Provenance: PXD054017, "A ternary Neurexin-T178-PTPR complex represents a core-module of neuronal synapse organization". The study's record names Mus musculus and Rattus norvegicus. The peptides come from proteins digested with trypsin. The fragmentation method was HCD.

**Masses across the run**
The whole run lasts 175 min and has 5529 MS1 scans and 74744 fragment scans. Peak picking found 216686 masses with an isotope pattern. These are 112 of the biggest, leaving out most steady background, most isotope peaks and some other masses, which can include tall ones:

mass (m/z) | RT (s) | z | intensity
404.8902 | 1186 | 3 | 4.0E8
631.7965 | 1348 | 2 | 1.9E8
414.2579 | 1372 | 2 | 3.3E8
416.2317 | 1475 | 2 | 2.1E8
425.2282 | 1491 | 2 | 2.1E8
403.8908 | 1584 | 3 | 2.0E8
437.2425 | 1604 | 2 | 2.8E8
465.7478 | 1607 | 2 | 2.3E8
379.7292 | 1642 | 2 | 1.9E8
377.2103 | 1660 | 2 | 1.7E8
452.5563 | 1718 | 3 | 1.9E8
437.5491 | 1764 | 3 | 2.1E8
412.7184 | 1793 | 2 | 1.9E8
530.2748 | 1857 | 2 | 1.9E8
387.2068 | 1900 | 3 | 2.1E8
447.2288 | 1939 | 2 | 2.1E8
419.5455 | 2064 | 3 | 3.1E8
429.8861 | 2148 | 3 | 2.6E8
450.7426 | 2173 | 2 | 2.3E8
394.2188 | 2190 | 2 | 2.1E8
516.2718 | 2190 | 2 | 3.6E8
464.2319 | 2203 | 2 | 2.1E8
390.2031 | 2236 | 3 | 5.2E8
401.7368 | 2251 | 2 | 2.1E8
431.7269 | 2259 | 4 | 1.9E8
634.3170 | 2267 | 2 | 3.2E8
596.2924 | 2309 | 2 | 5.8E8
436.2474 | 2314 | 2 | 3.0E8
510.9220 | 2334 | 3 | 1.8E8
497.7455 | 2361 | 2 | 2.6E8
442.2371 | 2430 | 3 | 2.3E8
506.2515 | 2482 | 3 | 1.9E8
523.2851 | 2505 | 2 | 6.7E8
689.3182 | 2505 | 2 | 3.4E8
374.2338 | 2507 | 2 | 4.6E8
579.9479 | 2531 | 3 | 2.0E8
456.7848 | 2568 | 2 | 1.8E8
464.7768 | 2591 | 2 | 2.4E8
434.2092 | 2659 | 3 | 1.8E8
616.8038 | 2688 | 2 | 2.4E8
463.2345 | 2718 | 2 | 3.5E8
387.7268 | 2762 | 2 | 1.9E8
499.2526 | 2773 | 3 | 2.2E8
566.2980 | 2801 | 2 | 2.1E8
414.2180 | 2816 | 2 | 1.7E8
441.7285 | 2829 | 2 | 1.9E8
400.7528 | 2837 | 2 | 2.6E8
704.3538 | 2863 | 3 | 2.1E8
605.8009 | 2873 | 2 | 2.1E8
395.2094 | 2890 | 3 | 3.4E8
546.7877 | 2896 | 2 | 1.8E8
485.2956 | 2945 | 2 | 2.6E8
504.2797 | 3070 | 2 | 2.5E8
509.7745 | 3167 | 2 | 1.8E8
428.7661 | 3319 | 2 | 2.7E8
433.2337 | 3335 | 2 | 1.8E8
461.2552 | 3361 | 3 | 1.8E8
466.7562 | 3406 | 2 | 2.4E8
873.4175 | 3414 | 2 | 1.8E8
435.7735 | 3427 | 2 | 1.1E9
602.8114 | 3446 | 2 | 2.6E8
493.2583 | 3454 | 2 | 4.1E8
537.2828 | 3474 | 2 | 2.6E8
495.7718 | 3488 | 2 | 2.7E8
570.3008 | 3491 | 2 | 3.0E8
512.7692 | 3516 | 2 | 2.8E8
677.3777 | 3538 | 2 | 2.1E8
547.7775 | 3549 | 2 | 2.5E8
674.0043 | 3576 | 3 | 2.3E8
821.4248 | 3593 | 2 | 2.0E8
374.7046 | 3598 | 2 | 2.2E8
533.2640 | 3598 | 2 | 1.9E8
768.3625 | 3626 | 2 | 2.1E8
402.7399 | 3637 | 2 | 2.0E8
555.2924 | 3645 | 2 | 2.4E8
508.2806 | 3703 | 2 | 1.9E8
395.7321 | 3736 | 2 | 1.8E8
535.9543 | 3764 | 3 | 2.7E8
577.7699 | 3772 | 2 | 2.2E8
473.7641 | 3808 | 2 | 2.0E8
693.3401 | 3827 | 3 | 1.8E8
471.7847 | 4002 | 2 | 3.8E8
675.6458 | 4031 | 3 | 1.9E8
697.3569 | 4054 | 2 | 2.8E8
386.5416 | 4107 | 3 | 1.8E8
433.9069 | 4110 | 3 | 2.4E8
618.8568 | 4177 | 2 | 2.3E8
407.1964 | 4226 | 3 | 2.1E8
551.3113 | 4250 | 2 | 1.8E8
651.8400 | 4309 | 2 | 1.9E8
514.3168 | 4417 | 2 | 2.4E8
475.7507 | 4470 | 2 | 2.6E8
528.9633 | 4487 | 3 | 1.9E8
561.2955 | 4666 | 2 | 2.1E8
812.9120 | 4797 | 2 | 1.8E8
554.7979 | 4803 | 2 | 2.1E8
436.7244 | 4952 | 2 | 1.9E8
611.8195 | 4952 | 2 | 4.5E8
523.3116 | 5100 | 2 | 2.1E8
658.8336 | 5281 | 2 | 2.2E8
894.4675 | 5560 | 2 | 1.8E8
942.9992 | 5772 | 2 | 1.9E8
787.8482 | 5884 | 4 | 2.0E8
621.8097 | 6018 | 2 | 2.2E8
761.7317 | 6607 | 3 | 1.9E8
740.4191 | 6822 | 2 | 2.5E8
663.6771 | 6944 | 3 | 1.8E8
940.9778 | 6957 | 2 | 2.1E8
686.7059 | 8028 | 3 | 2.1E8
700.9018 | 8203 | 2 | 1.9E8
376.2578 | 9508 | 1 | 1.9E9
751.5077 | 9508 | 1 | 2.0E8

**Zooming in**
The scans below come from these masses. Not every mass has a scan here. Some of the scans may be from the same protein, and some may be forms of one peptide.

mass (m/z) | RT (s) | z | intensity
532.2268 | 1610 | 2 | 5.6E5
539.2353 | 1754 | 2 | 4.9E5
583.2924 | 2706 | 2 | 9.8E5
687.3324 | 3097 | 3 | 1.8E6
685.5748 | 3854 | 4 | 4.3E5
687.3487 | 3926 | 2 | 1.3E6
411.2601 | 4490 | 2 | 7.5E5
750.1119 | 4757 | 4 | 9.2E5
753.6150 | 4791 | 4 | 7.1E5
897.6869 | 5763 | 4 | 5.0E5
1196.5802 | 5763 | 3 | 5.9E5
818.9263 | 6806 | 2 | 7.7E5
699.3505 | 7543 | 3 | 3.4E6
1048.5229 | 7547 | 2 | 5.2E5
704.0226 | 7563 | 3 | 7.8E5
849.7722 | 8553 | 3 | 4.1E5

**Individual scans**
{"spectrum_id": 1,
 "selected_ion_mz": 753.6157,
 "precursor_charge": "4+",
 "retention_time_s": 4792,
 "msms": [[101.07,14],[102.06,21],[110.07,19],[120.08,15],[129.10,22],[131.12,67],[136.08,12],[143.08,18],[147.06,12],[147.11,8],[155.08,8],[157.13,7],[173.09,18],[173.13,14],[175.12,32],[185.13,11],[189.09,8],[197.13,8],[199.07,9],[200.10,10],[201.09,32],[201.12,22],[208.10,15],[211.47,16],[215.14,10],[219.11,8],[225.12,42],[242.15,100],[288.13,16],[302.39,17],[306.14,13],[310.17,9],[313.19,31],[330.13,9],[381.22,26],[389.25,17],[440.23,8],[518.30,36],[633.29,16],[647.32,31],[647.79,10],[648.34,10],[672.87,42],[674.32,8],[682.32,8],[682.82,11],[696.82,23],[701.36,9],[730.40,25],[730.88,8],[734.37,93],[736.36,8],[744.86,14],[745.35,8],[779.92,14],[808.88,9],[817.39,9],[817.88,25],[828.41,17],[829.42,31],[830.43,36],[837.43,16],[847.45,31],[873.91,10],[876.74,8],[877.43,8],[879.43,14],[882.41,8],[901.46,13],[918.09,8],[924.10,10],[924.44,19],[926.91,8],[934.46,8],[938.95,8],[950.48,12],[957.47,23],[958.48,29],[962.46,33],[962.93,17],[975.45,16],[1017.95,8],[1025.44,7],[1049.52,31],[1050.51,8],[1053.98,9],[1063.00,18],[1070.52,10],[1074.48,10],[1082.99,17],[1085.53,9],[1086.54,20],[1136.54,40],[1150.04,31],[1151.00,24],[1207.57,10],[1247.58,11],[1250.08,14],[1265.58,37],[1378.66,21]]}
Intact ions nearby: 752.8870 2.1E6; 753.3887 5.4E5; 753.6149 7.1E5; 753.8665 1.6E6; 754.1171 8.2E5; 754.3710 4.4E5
Best hit: LQAAESLC[+71.0371]SAQHSHVIESSDLSEETIR, 85%
From: CAP-Gly domain-containing linker protein 2 (Clip2, Q9Z0H8)
Fragment ions:
| m/z | ion |
|---|---|
| 175.12 | y1 |
| 389.25 | y3 |
| 518.30 | y4 |
| 647.32 | y5 |
| 734.37 | y6 |
| 847.45 | y7 |
| 962.46 | y8 |
| 1049.52 | y9 |
| 1136.54 | y10 |
| 1265.58 | y11 |
| 633.29 | y11(2+) |
| 1378.66 | y12 |
| 1063.00 | y19(2+) |
| 1150.04 | y20(2+) |
| 1250.08 | y22(2+) |
| 876.74 | y23(3+) |
| 924.10 | y25(3+) |
| 242.15 | b2 |
| 313.19 | b3 |
| 817.39 | b15(2+) |
| 873.91 | b16(2+) |
| 1082.99 | b20(2+) |
| 1247.58 | b23(2+) |
| 829.42 | y7-H2O |
| 830.43 | y7-NH3 |
| 975.45 | y17-NH3(2+) |
| 1053.98 | y19-H2O(2+) |
| 225.12 | b2-NH3 |
| 808.88 | b15-NH3(2+) |
| 1074.48 | b20-NH3(2+) |
| 143.08 | AA internal |
| 173.09 | AE-CO internal |
| 173.13 | SL-CO internal |
| 197.13 | TI-H2O internal |
| 200.10 | QA internal |
| 201.09 | AE internal |
| 201.12 | SL internal |
| 215.14 | TI internal |
| 288.13 | LC[+71.0371] internal |
| 101.07 | Q immonium |
| 102.06 | E immonium |
| 110.07 | H immonium |
| 924.44 | y25(3+) iso1 |
| 1050.51 | y9 iso1 |

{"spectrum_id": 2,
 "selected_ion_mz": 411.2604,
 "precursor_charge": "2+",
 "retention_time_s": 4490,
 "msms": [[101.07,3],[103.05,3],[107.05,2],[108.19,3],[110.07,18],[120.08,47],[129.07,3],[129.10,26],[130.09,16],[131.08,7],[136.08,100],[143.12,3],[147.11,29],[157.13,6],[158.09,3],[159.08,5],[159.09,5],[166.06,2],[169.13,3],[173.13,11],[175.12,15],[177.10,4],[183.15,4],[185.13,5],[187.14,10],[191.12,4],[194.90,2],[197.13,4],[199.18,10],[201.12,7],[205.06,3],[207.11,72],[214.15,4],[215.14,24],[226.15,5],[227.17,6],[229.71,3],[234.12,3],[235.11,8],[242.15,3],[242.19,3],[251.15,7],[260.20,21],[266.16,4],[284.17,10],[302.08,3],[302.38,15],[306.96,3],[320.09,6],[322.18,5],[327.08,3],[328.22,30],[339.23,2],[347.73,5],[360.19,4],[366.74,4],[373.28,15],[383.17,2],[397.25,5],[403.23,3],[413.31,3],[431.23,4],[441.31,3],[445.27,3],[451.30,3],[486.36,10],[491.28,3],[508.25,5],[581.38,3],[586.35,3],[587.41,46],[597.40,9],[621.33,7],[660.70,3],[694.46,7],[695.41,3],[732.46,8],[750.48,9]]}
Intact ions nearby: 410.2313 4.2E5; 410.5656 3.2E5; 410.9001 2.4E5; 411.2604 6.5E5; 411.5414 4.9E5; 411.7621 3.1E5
Best hit: AYTLLIK, 99%
From: Lethal(2) giant larvae protein homolog 1 (Llgl1, A0A0R4J0S4)
Fragment ions:
| m/z | ion |
|---|---|
| 147.11 | y1 |
| 260.20 | y2 |
| 373.28 | y3 |
| 486.36 | y4 |
| 587.41 | y5 |
| 750.48 | y6 |
| 235.11 | b2 |
| 129.10 | y1-H2O |
| 130.09 | y1-NH3 |
| 242.19 | y2-H2O |
| 732.46 | y6-H2O |
| 366.74 | y6-H2O(2+) |
| 431.23 | b4-H2O |
| 207.11 | a2 |
| 187.14 | TL-CO internal |
| 197.13 | TL-H2O internal |
| 199.18 | LL-CO internal |
| 215.14 | TL internal |
| 227.17 | LL internal |
| 328.22 | TLL internal |
| 441.31 | TLLI internal |
| 491.28 | YTLL internal |
| 136.08 | Y immonium |

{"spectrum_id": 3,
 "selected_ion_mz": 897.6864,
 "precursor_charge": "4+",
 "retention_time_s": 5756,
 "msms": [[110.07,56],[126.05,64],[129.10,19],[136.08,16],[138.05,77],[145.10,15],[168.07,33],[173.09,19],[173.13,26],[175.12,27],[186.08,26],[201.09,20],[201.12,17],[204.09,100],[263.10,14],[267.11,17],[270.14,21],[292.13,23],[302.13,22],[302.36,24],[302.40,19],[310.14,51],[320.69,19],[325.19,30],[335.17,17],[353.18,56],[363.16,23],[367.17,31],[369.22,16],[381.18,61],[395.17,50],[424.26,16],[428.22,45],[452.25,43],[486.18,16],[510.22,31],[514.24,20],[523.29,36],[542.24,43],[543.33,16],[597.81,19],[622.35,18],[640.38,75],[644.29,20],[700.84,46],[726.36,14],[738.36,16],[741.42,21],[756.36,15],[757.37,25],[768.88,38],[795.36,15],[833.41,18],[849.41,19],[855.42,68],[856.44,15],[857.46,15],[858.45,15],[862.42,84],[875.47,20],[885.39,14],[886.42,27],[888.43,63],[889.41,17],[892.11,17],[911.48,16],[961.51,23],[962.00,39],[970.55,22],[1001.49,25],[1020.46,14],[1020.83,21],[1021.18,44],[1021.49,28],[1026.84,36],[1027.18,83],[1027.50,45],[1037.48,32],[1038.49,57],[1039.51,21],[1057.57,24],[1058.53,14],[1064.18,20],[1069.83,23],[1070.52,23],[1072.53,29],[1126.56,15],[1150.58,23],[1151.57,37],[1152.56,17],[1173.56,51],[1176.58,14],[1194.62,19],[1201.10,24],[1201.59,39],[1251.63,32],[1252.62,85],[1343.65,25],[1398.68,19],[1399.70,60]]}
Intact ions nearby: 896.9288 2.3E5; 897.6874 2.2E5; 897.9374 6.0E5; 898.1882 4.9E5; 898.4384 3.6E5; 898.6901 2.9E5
Best hit: [-17.0265]-QPTAEGSGSDTHSVESLTAQNLSLHSGTATPPLTGR, 90%
From: CAP-Gly domain-containing linker protein 2 (Clip2, Q9Z0H8)
Fragment ions:
| m/z | ion |
|---|---|
| 175.12 | y1 |
| 543.33 | y5 |
| 640.38 | y6 |
| 320.69 | y6(2+) |
| 741.42 | y7 |
| 1057.57 | y11 |
| 1194.62 | y12 |
| 597.81 | y12(2+) |
| 875.47 | y17(2+) |
| 961.51 | y19(2+) |
| 1026.84 | y31(3+) |
| 310.14 | b3 |
| 381.18 | b4 |
| 510.22 | b5 |
| 292.13 | b3-H2O |
| 363.16 | b4-H2O |
| 353.18 | a4 |
| 270.14 | PTA internal |
| 302.13 | TAE internal |
| 369.22 | PLTG internal |
| 110.07 | H immonium |
| 962.00 | y19(2+) iso1 |
| 1027.18 | y31(3+) iso1 |
Likely co-fragmented peptide: GAEHFTIELTEENFR (2+), giving b4 395.17, b5 542.24, b7 756.36, y6 795.36, y8 1037.48, y9 1150.58, y10 1251.63, y11 1398.68

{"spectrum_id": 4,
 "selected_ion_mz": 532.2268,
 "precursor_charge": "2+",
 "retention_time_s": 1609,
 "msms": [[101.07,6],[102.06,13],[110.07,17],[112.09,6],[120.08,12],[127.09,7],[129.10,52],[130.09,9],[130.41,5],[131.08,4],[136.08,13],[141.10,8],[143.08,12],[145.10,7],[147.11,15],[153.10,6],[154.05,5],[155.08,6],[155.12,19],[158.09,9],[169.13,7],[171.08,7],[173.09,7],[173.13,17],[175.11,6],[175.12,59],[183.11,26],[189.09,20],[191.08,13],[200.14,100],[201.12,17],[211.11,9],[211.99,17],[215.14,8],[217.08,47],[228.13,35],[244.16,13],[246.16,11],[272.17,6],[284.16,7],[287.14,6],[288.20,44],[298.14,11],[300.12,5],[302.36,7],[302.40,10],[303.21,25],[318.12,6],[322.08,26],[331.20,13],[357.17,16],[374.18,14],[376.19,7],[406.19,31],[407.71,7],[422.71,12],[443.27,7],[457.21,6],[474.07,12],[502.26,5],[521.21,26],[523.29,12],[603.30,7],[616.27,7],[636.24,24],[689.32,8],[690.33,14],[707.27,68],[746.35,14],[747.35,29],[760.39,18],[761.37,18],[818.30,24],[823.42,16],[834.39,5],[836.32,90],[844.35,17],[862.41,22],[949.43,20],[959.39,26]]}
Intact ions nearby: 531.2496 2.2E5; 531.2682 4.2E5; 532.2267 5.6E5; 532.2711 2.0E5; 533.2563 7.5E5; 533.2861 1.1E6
Best hit: NLEADDAC[+57.0215]R, 99%
From: Lethal(2) giant larvae protein homolog 1 (Llgl1, A0A0R4J0S4)
Fragment ions:
| m/z | ion |
|---|---|
| 175.12 | y1 |
| 406.19 | y3 |
| 521.21 | y4 |
| 636.24 | y5 |
| 707.27 | y6 |
| 836.32 | y7 |
| 228.13 | b2 |
| 357.17 | b3 |
| 158.09 | y1-NH3 |
| 318.12 | y2-NH3 |
| 818.30 | y7-H2O |
| 211.11 | b2-NH3 |
| 200.14 | a2 |
| 102.06 | E immonium |
| 112.09 | R-NH3 immonium |

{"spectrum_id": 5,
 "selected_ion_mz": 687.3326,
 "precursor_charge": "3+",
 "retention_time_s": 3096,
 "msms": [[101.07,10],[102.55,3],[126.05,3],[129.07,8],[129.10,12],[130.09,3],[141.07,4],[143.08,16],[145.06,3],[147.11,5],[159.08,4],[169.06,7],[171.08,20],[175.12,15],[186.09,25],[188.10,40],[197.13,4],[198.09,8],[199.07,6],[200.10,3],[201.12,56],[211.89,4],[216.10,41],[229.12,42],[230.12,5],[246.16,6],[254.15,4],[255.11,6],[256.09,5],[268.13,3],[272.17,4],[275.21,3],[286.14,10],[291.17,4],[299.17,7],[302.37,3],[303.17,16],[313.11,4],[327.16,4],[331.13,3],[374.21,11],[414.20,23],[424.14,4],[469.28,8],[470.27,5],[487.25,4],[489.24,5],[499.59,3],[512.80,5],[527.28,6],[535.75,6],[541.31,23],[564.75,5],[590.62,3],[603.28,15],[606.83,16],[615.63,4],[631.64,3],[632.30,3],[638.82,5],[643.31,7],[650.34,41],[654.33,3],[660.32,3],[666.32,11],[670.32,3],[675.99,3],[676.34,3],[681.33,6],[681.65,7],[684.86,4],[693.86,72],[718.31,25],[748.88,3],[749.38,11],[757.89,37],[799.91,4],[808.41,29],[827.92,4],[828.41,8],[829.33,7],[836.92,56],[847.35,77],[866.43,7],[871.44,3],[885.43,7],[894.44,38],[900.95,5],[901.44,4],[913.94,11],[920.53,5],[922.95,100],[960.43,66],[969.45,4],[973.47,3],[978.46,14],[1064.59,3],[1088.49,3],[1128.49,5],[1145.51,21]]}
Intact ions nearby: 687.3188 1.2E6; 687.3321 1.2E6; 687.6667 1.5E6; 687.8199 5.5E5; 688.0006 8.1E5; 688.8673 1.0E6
Best hit: NTGN[+0.9840]GTQSSMGSPLTRPTPR, 40%
From: CLIP-associating protein 2 (Clasp2, Q8BRT1), if the peptide is right
Fragment ions:
| m/z | ion |
|---|---|
| 175.12 | y1 |
| 272.17 | y2 |
| 470.27 | y4 |
| 469.28 | y8(2+) |
| 512.80 | y9(2+) |
| 541.31 | y10(2+) |
| 606.83 | y11(2+) |
| 650.34 | y12(2+) |
| 693.86 | y13(2+) |
| 757.89 | y14(2+) |
| 808.41 | y15(2+) |
| 836.92 | y16(2+) |
| 894.44 | y17(2+) |
| 922.95 | y18(2+) |
| 615.63 | y18(3+) |
| 973.47 | y19(2+) |
| 216.10 | b2 |
| 920.53 | y8-NH3 |
| 1064.59 | y10-NH3 |
| 684.86 | y13-H2O(2+) |
| 748.88 | y14-H2O(2+) |
| 749.38 | y14-NH3(2+) |
| 799.91 | y15-NH3(2+) |
| 827.92 | y16-H2O(2+) |
| 828.41 | y16-NH3(2+) |
| 885.43 | y17-H2O(2+) |
| 913.94 | y18-H2O(2+) |
| 198.09 | b2-H2O |
| 199.07 | b2-NH3 |
| 255.11 | b3-H2O |
| 256.09 | b3-NH3 |
| 188.10 | a2 |
| 681.33 | precursor-H2O(3+) |
| 681.65 | precursor-NH3(3+) |
| 141.07 | TG-H2O internal |
| 145.06 | GS internal |
| 159.08 | TG internal |
| 230.12 | TQ internal |
| 331.13 | TGN[+0.9840]G internal |
| 101.07 | Q immonium |

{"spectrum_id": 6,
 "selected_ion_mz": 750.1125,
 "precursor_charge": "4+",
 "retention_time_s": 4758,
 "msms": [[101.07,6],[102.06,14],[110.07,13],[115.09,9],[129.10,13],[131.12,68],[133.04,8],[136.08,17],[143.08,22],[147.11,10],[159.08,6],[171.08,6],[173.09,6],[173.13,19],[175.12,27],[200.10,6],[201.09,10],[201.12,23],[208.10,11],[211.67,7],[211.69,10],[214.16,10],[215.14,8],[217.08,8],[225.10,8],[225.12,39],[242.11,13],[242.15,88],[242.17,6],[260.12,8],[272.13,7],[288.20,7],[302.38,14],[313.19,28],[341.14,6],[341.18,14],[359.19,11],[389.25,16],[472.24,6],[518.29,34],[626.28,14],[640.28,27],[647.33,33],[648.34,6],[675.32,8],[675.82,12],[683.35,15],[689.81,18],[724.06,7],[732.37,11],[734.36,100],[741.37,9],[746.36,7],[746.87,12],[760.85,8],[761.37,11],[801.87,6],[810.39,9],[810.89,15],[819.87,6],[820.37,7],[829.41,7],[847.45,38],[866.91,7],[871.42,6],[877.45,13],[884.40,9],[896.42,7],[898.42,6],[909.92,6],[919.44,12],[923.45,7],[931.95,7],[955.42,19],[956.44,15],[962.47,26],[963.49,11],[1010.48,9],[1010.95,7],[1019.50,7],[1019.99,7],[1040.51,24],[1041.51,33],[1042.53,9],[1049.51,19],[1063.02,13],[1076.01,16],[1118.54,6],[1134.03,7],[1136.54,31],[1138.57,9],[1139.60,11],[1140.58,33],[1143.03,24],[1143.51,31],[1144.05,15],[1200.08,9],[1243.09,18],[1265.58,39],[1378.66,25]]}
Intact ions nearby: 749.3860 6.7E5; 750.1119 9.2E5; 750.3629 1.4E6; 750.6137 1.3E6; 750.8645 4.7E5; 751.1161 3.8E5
Against scan 1, the neutral mass is about 14.01 Da lighter. Shared peaks include that scan's y5, y6, y7, y8, y9, y10, y11 and y12. Shifted by that mass, divided by the ion's charge: that scan's b15(2+) to 810.39, b16(2+) to 866.91, b20(2+) to 1076.01, y20(2+) to 1143.03, y22(2+) to 1243.09.
Best hit: LQAAESLC[+57.0215]SAQHSHVIESSDLSEETIR, 99%
From: CAP-Gly domain-containing linker protein 2 (Clip2, Q9Z0H8)
Fragment ions:
| m/z | ion |
|---|---|
| 175.12 | y1 |
| 288.20 | y2 |
| 389.25 | y3 |
| 518.29 | y4 |
| 647.33 | y5 |
| 734.36 | y6 |
| 847.45 | y7 |
| 962.47 | y8 |
| 1049.51 | y9 |
| 1136.54 | y10 |
| 1265.58 | y11 |
| 1378.66 | y12 |
| 1019.50 | y18(2+) |
| 1063.02 | y19(2+) |
| 1143.03 | y20(2+) |
| 1243.09 | y22(2+) |
| 919.44 | y25(3+) |
| 242.15 | b2 |
| 313.19 | b3 |
| 760.85 | b14(2+) |
| 810.39 | b15(2+) |
| 866.91 | b16(2+) |
| 1076.01 | b20(2+) |
| 1118.54 | y10-H2O |
| 1010.48 | y18-H2O(2+) |
| 1010.95 | y18-NH3(2+) |
| 1134.03 | y20-H2O(2+) |
| 225.12 | b2-NH3 |
| 640.28 | b12-NH3(2+) |
| 801.87 | b15-NH3(2+) |
| 214.16 | a2 |
| 115.09 | AA-CO internal |
| 143.08 | AA internal |
| 159.08 | SA internal |
| 173.09 | AE-CO internal |
| 173.13 | SL-CO internal |
| 200.10 | QA internal |
| 201.09 | AE internal |
| 201.12 | SL internal |
| 215.14 | TI internal |
| 217.08 | ES internal |
| 225.10 | HS internal |
| 272.13 | AAE internal |
| 101.07 | Q immonium |
| 102.06 | E immonium |
| 110.07 | H immonium |
| 133.04 | C(cam) immonium |
| 648.34 | y5 iso1 |
| 810.89 | b15(2+) iso1 |
| 963.49 | y8 iso1 |
| 1019.99 | y18(2+) iso1 |
| 1143.51 | y20(2+) iso1 |

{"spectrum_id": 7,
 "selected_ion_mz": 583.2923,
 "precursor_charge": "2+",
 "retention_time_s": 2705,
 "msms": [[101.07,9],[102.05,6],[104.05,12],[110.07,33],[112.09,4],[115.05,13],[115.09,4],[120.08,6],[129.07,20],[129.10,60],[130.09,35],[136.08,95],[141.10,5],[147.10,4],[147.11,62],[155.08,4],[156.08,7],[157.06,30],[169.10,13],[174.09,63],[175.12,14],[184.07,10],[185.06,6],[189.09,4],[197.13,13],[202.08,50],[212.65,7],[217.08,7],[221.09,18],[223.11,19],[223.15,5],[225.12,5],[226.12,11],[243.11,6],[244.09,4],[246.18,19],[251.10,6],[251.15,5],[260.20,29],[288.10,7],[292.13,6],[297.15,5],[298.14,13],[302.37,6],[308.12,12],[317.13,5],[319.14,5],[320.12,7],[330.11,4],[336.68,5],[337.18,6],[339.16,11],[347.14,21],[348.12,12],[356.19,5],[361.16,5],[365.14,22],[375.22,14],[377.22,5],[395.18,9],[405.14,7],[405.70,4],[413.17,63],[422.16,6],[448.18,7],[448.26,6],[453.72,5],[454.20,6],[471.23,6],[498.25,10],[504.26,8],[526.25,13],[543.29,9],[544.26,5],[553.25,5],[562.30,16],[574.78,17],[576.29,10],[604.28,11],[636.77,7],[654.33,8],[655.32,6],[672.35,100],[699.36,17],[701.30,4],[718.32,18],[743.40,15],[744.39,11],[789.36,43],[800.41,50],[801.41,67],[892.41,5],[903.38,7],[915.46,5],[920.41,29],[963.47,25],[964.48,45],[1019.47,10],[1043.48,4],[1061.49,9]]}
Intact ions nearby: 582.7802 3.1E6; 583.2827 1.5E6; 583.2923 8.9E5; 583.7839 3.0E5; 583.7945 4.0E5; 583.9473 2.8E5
Best hit: [-17.0265]-QLNQHNAMVK, 99%
From: MAM domain-containing glycosylphosphatidylinositol anchor protein 1 (Mdga1, Q0PMG2)
Fragment ions:
| m/z | ion |
|---|---|
| 147.11 | y1 |
| 246.18 | y2 |
| 377.22 | y3 |
| 448.26 | y4 |
| 562.30 | y5 |
| 699.36 | y6 |
| 225.12 | b2 |
| 339.16 | b3 |
| 604.28 | b5 |
| 718.32 | b6 |
| 789.36 | b7 |
| 395.18 | b7(2+) |
| 920.41 | b8 |
| 1019.47 | b9 |
| 129.10 | y1-H2O |
| 130.09 | y1-NH3 |
| 405.70 | y7-NH3(2+) |
| 701.30 | b6-NH3 |
| 903.38 | b8-NH3 |
| 197.13 | a2 |
| 576.29 | a5 |
| 892.41 | a8 |
| 574.78 | precursor-NH3(2+) |
| 317.13 | NAM internal |
| 356.19 | LNQ internal |
| 101.07 | Q immonium |
| 104.05 | M immonium |
| 110.07 | H immonium |
Likely co-fragmented peptide: NSYGAPAEDIK (2+), giving b2 202.08, y2 260.20, b3 365.14, y3 375.22, b4 422.16, y4 504.26, y6 672.35, y7 743.40, y8 800.41, y9 963.47

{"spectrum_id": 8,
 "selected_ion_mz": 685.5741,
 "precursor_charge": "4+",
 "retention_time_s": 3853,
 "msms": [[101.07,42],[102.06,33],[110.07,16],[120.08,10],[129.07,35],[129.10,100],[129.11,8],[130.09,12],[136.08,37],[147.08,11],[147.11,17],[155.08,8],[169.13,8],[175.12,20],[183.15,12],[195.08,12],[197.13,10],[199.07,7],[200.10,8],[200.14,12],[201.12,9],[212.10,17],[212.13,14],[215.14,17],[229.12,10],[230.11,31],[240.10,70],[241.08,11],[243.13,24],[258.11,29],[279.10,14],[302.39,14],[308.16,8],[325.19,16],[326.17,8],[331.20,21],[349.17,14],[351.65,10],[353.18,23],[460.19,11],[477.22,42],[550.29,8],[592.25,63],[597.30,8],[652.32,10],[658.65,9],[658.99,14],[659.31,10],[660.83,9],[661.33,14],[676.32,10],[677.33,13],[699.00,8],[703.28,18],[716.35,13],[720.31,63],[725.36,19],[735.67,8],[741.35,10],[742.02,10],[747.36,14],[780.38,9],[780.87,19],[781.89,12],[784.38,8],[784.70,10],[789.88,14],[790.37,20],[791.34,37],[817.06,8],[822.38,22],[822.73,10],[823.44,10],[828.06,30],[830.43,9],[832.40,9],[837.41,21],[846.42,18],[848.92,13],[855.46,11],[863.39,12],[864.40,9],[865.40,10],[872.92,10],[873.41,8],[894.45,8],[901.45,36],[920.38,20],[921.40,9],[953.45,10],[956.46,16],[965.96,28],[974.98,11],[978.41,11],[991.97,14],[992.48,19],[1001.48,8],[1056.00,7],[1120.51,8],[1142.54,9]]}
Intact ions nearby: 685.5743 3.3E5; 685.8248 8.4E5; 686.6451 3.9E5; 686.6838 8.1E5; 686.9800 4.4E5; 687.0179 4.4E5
Best hit: EQLEEQASQHRLELQEAQDQC[+71.0371]R, 90%
From: CAP-Gly domain-containing linker protein 2 (Clip2, Q9Z0H8)
Fragment ions:
| m/z | ion |
|---|---|
| 175.12 | y1 |
| 349.17 | y2 |
| 477.22 | y3 |
| 592.25 | y4 |
| 720.31 | y5 |
| 791.34 | y6 |
| 920.38 | y7 |
| 780.38 | y12(2+) |
| 848.92 | y13(2+) |
| 956.46 | y15(2+) |
| 991.97 | y16(2+) |
| 1056.00 | y17(2+) |
| 1120.51 | y18(2+) |
| 747.36 | y18(3+) |
| 790.37 | y19(3+) |
| 828.06 | y20(3+) |
| 258.11 | b2 |
| 725.36 | b12(2+) |
| 789.88 | b13(2+) |
| 846.42 | b14(2+) |
| 974.98 | b16(2+) |
| 460.19 | y3-NH3 |
| 703.28 | y5-NH3 |
| 351.65 | y5-H2O(2+) |
| 240.10 | b2-H2O |
| 241.08 | b2-NH3 |
| 353.18 | b3-H2O |
| 716.35 | b12-H2O(2+) |
| 780.87 | b13-H2O(2+) |
| 837.41 | b14-H2O(2+) |
| 901.45 | b15-H2O(2+) |
| 965.96 | b16-H2O(2+) |
| 1001.48 | b17-H2O(2+) |
| 102.06 | a1 |
| 230.11 | a2 |
| 200.10 | QA internal |
| 215.14 | LE-CO internal |
| 243.13 | LE internal |
| 101.07 | Q immonium |
| 110.07 | H immonium |
| 129.11 | R immonium |
| 992.48 | y16(2+) iso1 |

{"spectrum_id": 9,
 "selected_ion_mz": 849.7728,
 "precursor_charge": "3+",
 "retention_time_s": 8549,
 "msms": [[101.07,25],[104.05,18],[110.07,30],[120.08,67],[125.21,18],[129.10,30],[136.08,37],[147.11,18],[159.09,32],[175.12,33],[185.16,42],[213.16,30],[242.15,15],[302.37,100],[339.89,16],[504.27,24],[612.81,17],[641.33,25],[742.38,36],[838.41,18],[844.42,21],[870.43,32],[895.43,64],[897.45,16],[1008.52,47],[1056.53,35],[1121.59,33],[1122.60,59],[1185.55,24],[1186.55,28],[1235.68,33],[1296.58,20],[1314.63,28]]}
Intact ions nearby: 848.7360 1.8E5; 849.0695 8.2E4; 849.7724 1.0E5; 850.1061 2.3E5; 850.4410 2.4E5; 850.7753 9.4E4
Best hit: RSFEFLDLLLQEWQTHSLER, 99%
From: CLIP-associating protein 2 (Clasp2, Q8BRT1)
Fragment ions:
| m/z | ion |
|---|---|
| 175.12 | y1 |
| 504.27 | y4 |
| 641.33 | y5 |
| 742.38 | y6 |
| 870.43 | y7 |
| 1056.53 | y8 |
| 1185.55 | y9 |
| 895.43 | b7 |
| 1008.52 | b8 |
| 1121.59 | b9 |
| 1122.60 | b18(2+) |
| 1296.58 | y10-NH3 |
| 242.15 | LQ internal |
| 101.07 | Q immonium |
| 110.07 | H immonium |
| 120.08 | F immonium |
| 159.09 | W immonium |
| 1186.55 | y9 iso1 |

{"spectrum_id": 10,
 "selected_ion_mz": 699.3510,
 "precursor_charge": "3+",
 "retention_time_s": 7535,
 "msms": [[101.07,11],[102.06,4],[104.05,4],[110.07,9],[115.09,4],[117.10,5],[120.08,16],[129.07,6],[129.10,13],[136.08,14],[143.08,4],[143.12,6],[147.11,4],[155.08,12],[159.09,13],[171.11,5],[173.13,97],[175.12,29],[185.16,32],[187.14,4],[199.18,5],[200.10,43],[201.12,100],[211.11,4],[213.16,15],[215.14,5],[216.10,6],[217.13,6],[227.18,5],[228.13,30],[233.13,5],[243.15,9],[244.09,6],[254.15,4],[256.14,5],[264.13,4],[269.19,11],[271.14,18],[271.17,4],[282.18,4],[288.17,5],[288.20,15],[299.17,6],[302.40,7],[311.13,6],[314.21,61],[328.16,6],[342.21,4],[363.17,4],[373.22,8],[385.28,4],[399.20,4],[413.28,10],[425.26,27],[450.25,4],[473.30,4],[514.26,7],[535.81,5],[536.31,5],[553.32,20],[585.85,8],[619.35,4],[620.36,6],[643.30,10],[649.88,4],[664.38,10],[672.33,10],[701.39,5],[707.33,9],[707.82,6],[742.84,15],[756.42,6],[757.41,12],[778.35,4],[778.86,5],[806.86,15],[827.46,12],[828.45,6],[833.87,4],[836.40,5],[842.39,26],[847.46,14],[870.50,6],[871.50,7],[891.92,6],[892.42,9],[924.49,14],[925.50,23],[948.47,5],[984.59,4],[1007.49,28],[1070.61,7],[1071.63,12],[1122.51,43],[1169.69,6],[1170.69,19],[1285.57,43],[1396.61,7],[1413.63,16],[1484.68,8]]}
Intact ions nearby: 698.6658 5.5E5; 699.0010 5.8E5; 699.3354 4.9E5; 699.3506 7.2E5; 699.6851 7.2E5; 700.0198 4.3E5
Best hit: SLLVAGAAQYDC[+57.0215]FFQHLR, 99%
From: CLIP-associating protein 2 (Clasp2, Q8BRT1)
Fragment ions:
| m/z | ion |
|---|---|
| 175.12 | y1 |
| 288.20 | y2 |
| 425.26 | y3 |
| 553.32 | y4 |
| 847.46 | y6 |
| 1007.49 | y7 |
| 1122.51 | y8 |
| 1285.57 | y9 |
| 643.30 | y9(2+) |
| 1413.63 | y10 |
| 1484.68 | y11 |
| 742.84 | y11(2+) |
| 806.86 | y13(2+) |
| 842.39 | y14(2+) |
| 891.92 | y15(2+) |
| 948.47 | y16(2+) |
| 201.12 | b2 |
| 314.21 | b3 |
| 413.28 | b4 |
| 271.17 | y2-NH3 |
| 833.87 | y14-NH3(2+) |
| 173.13 | a2 |
| 385.28 | a4 |
| 115.09 | AA-CO internal |
| 129.07 | AG internal |
| 143.08 | AA internal |
| 143.12 | VA-CO internal |
| 171.11 | VA internal |
| 185.16 | LV-CO internal |
| 199.18 | LL-CO internal |
| 200.10 | AQ internal |
| 213.16 | LV internal |
| 227.18 | LL internal |
| 228.13 | VAG internal |
| 271.14 | AAQ internal |
| 299.17 | VAGA internal |
| 328.16 | GAAQ internal |
| 363.17 | AQY internal |
| 101.07 | Q immonium |
| 110.07 | H immonium |
| 120.08 | F immonium |
| 136.08 | Y immonium |
| 892.42 | y15(2+) iso1 |

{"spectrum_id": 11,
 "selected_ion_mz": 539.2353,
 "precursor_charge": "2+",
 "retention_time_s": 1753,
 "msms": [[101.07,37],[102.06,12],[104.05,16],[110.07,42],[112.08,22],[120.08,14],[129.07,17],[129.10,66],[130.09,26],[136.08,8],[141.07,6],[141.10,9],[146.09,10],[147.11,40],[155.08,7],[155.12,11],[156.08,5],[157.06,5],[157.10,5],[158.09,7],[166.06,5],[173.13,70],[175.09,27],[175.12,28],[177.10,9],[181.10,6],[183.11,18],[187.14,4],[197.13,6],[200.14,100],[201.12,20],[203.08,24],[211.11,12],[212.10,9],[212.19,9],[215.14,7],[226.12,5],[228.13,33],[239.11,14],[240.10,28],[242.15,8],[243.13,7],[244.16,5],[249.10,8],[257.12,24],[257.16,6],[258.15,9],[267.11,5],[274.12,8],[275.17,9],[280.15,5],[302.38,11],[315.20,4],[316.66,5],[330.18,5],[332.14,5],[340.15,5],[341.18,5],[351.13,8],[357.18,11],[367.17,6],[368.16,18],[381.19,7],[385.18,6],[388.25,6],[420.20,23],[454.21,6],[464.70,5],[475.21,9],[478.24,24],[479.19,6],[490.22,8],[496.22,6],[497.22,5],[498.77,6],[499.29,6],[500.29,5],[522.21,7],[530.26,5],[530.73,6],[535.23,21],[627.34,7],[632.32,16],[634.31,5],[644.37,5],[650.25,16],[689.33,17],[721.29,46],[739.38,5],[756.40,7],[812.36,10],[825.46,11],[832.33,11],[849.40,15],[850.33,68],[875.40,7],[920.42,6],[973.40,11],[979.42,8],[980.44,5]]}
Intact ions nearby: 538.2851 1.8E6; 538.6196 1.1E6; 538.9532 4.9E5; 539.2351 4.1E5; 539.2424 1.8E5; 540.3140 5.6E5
Against scan 4, the neutral mass is about 14.02 Da heavier. Shared peaks include scan 4's b2, b3 and y1. Moved by the same mass: that scan's y3 to 420.20, y4 to 535.23, y5 to 650.25, y6 to 721.29, y7 to 850.33.
Best hit: NLEADDAC[+71.0371]R, 75%
From: Lethal(2) giant larvae protein homolog 1 (Llgl1, A0A0R4J0S4), if the peptide is right
Fragment ions:
| m/z | ion |
|---|---|
| 175.12 | y1 |
| 420.20 | y3 |
| 535.23 | y4 |
| 650.25 | y5 |
| 721.29 | y6 |
| 850.33 | y7 |
| 228.13 | b2 |
| 357.18 | b3 |
| 158.09 | y1-NH3 |
| 332.14 | y2-NH3 |
| 832.33 | y7-H2O |
| 211.11 | b2-NH3 |
| 340.15 | b3-NH3 |
| 200.14 | a2 |
| 102.06 | E immonium |

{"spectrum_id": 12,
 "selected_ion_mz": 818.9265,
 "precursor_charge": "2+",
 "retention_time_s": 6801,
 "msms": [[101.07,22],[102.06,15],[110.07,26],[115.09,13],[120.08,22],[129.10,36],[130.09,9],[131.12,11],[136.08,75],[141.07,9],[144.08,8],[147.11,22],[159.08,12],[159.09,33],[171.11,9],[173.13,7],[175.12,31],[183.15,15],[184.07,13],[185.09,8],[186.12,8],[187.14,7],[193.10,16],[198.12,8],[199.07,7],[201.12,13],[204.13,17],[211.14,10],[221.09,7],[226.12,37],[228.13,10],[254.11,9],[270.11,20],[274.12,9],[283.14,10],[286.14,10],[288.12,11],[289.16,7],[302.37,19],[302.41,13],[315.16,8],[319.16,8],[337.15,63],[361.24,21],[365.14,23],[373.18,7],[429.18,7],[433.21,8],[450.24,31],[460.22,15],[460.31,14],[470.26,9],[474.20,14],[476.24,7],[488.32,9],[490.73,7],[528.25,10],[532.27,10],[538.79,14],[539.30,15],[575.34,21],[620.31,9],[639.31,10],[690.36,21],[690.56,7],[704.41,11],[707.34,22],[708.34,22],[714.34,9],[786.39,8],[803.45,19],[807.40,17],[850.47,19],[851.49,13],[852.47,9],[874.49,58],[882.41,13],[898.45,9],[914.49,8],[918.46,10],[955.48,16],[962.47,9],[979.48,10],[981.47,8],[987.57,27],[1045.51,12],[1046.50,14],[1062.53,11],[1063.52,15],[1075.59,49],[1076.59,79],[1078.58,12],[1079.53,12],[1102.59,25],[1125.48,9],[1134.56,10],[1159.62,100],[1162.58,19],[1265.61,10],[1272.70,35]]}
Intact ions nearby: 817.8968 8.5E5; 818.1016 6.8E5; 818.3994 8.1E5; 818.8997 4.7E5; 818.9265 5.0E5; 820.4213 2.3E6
Best hit: GSGYLGDIAIDDVTLK, 99%
From: MAM domain-containing glycosylphosphatidylinositol anchor protein 1 (Mdga1, Q0PMG2)
Fragment ions:
| m/z | ion |
|---|---|
| 147.11 | y1 |
| 361.24 | y3 |
| 460.31 | y4 |
| 575.34 | y5 |
| 690.36 | y6 |
| 803.45 | y7 |
| 874.49 | y8 |
| 987.57 | y9 |
| 1102.59 | y10 |
| 1159.62 | y11 |
| 1272.70 | y12 |
| 365.14 | b4 |
| 129.10 | y1-H2O |
| 130.09 | y1-NH3 |
| 184.07 | b3-H2O |
| 460.22 | b5-H2O |
| 337.15 | a4 |
| 286.14 | LGD internal |
| 136.08 | Y immonium |
Likely co-fragmented peptide: ASEWVQQVSGLMDGK (2+), giving b2 159.08, y2 204.13, b3 288.12, y3 319.16, b4 474.20, y6 620.31, y7 707.34, y10 1062.53

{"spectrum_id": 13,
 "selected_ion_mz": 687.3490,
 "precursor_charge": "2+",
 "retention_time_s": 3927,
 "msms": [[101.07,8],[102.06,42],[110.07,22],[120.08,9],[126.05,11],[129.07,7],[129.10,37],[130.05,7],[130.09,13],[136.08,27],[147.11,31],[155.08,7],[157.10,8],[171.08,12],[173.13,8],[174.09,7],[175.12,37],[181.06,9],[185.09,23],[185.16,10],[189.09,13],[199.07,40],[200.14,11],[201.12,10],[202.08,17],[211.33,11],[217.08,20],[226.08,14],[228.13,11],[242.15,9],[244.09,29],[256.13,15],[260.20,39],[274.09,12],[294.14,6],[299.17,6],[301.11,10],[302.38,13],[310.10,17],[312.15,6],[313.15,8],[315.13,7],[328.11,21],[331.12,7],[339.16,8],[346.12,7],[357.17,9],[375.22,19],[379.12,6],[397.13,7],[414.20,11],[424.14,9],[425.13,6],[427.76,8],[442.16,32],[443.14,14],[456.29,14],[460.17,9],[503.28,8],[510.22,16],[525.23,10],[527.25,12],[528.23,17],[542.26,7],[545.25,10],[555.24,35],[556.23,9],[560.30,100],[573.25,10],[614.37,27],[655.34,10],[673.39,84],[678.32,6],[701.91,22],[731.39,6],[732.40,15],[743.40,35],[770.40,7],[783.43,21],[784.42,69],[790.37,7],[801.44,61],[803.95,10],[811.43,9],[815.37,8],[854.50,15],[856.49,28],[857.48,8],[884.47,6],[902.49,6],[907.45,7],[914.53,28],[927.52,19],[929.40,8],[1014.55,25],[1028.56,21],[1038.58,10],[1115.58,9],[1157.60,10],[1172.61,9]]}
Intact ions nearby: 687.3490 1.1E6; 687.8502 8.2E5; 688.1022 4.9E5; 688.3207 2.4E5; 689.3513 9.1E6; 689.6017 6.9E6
Best hit: ESENIQLGQDLK, 99%
From: MAM domain-containing glycosylphosphatidylinositol anchor protein 1 (Mdga1, Q0PMG2)
Fragment ions:
| m/z | ion |
|---|---|
| 147.11 | y1 |
| 260.20 | y2 |
| 375.22 | y3 |
| 503.28 | y4 |
| 560.30 | y5 |
| 673.39 | y6 |
| 801.44 | y7 |
| 914.53 | y8 |
| 1028.56 | y9 |
| 217.08 | b2 |
| 346.12 | b3 |
| 460.17 | b4 |
| 573.25 | b5 |
| 129.10 | y1-H2O |
| 130.09 | y1-NH3 |
| 783.43 | y7-H2O |
| 784.42 | y7-NH3 |
| 199.07 | b2-H2O |
| 328.11 | b3-H2O |
| 442.16 | b4-H2O |
| 443.14 | b4-NH3 |
| 555.24 | b5-H2O |
| 102.06 | a1 |
| 189.09 | a2 |
| 545.25 | a5 |
| 200.14 | NI-CO internal |
| 226.08 | EN-H2O internal |
| 228.13 | NI internal |
| 242.15 | IQ internal |
| 244.09 | EN internal |
| 299.17 | QLG internal |
| 301.11 | GQD internal |
| 331.12 | SEN internal |
| 339.16 | ENI-H2O internal |
| 357.17 | ENI internal |
| 414.20 | LGQD internal |
| 101.07 | Q immonium |

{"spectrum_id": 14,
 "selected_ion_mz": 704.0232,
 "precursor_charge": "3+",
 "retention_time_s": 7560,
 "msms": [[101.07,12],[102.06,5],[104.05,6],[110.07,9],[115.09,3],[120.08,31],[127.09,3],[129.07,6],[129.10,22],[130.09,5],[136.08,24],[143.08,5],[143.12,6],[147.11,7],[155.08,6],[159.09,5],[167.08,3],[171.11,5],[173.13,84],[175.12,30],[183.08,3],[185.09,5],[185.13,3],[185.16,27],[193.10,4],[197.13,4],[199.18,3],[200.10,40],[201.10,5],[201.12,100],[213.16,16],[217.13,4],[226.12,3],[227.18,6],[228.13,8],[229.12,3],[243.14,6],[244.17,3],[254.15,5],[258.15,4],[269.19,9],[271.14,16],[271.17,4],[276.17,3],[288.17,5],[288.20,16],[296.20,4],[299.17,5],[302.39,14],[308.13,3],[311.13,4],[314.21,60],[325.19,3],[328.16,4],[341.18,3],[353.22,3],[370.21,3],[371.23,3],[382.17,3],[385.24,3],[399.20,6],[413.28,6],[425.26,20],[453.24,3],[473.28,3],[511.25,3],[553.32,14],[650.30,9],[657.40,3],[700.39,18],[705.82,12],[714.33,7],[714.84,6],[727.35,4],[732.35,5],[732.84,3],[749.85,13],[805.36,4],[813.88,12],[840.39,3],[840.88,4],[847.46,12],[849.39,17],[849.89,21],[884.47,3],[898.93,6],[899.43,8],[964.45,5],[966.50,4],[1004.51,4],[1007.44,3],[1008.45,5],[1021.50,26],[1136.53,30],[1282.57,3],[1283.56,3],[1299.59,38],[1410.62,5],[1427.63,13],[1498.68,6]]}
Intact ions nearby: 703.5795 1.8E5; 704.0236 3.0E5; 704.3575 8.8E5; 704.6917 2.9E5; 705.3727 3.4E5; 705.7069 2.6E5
Relative to scan 10, this peptide measures about 14.02 Da heavier. Shared peaks include that scan's b2, b3, b4, y1, y2, y3, y4 and y6. Shifted by that mass, divided by the ion's charge: scan 10's y7 to 1021.50, y8 to 1136.53, y9 to 1299.59, y9(2+) to 650.30, y10 to 1427.63.
Best hit: SLLVAGAAQYDC[+71.0371]FFQHLR, 90%
From: CLIP-associating protein 2 (Clasp2, Q8BRT1)
Fragment ions:
| m/z | ion |
|---|---|
| 175.12 | y1 |
| 288.20 | y2 |
| 425.26 | y3 |
| 553.32 | y4 |
| 700.39 | y5 |
| 847.46 | y6 |
| 1021.50 | y7 |
| 511.25 | y7(2+) |
| 1136.53 | y8 |
| 1299.59 | y9 |
| 650.30 | y9(2+) |
| 1427.63 | y10 |
| 714.33 | y10(2+) |
| 1498.68 | y11 |
| 749.85 | y11(2+) |
| 813.88 | y13(2+) |
| 849.39 | y14(2+) |
| 898.93 | y15(2+) |
| 201.12 | b2 |
| 314.21 | b3 |
| 413.28 | b4 |
| 271.17 | y2-NH3 |
| 1282.57 | y9-NH3 |
| 705.82 | y10-NH3(2+) |
| 805.36 | y13-NH3(2+) |
| 840.39 | y14-H2O(2+) |
| 840.88 | y14-NH3(2+) |
| 296.20 | b3-H2O |
| 173.13 | a2 |
| 115.09 | AA-CO internal |
| 129.07 | AG internal |
| 143.08 | AA internal |
| 143.12 | VA-CO internal |
| 171.11 | VA internal |
| 185.16 | LV-CO internal |
| 199.18 | LL-CO internal |
| 200.10 | AQ internal |
| 213.16 | LV internal |
| 227.18 | LL internal |
| 228.13 | VAG internal |
| 271.14 | AAQ internal |
| 299.17 | VAGA internal |
| 328.16 | GAAQ internal |
| 101.07 | Q immonium |
| 110.07 | H immonium |
| 120.08 | F immonium |
| 136.08 | Y immonium |
| 201.10 | AQ internal iso1 |
| 714.84 | y10(2+) iso1 |
| 849.89 | y14(2+) iso1 |
| 899.43 | y15(2+) iso1 |
| 1283.56 | y9-NH3 iso1 |

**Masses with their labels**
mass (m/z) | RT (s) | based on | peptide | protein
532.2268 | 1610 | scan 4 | NLEADDAC[+57.0215]R | Llgl1
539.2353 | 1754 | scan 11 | NLEADDAC[+71.0371]R (uncertain) | Llgl1, if the peptide is right
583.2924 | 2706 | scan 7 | [-17.0265]-QLNQHNAMVK | Mdga1
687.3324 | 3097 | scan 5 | NTGN[+0.9840]GTQSSMGSPLTRPTPR (only a guess) | Clasp2, if the peptide is right
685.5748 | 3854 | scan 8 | EQLEEQASQHRLELQEAQDQC[+71.0371]R | Clip2
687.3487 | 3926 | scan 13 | ESENIQLGQDLK | Mdga1
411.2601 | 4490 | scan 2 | AYTLLIK | Llgl1
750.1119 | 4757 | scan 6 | LQAAESLC[+57.0215]SAQHSHVIESSDLSEETIR | Clip2
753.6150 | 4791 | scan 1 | LQAAESLC[+71.0371]SAQHSHVIESSDLSEETIR | Clip2
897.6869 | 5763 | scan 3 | [-17.0265]-QPTAEGSGSDTHSVESLTAQNLSLHSGTATPPLTGR | Clip2
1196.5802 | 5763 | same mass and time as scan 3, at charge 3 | [-17.0265]-QPTAEGSGSDTHSVESLTAQNLSLHSGTATPPLTGR | Clip2
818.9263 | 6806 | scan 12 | GSGYLGDIAIDDVTLK | Mdga1
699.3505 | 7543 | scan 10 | SLLVAGAAQYDC[+57.0215]FFQHLR | Clasp2
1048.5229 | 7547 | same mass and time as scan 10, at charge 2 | SLLVAGAAQYDC[+57.0215]FFQHLR | Clasp2
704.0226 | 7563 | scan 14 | SLLVAGAAQYDC[+71.0371]FFQHLR | Clasp2
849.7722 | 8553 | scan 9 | RSFEFLDLLLQEWQTHSLER | Clasp2

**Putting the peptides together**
- Scans 1, 3, 6 and 8: 3 peptides of CAP-Gly domain-containing linker protein 2 (Clip2, Q9Z0H8). These scans cover residues 149-184, 706-727 and 795-821 of its 1047 residues.
- Scans 2 and 4: 2 peptides of Lethal(2) giant larvae protein homolog 1 (Llgl1, A0A0R4J0S4). These scans cover residues 1047-1062 of its 1062 residues. Scan 11 may belong here too.
- Scans 7, 12 and 13: 3 peptides of MAM domain-containing glycosylphosphatidylinositol anchor protein 1 (Mdga1, Q0PMG2). These scans cover residues 343-354, 683-692 and 898-913 of its 956 residues.
- Scans 9, 10 and 14: 2 peptides of CLIP-associating protein 2 (Clasp2, Q8BRT1). These scans cover residues 124-141 and 237-256 of its 1286 residues. Scan 5 may belong here too.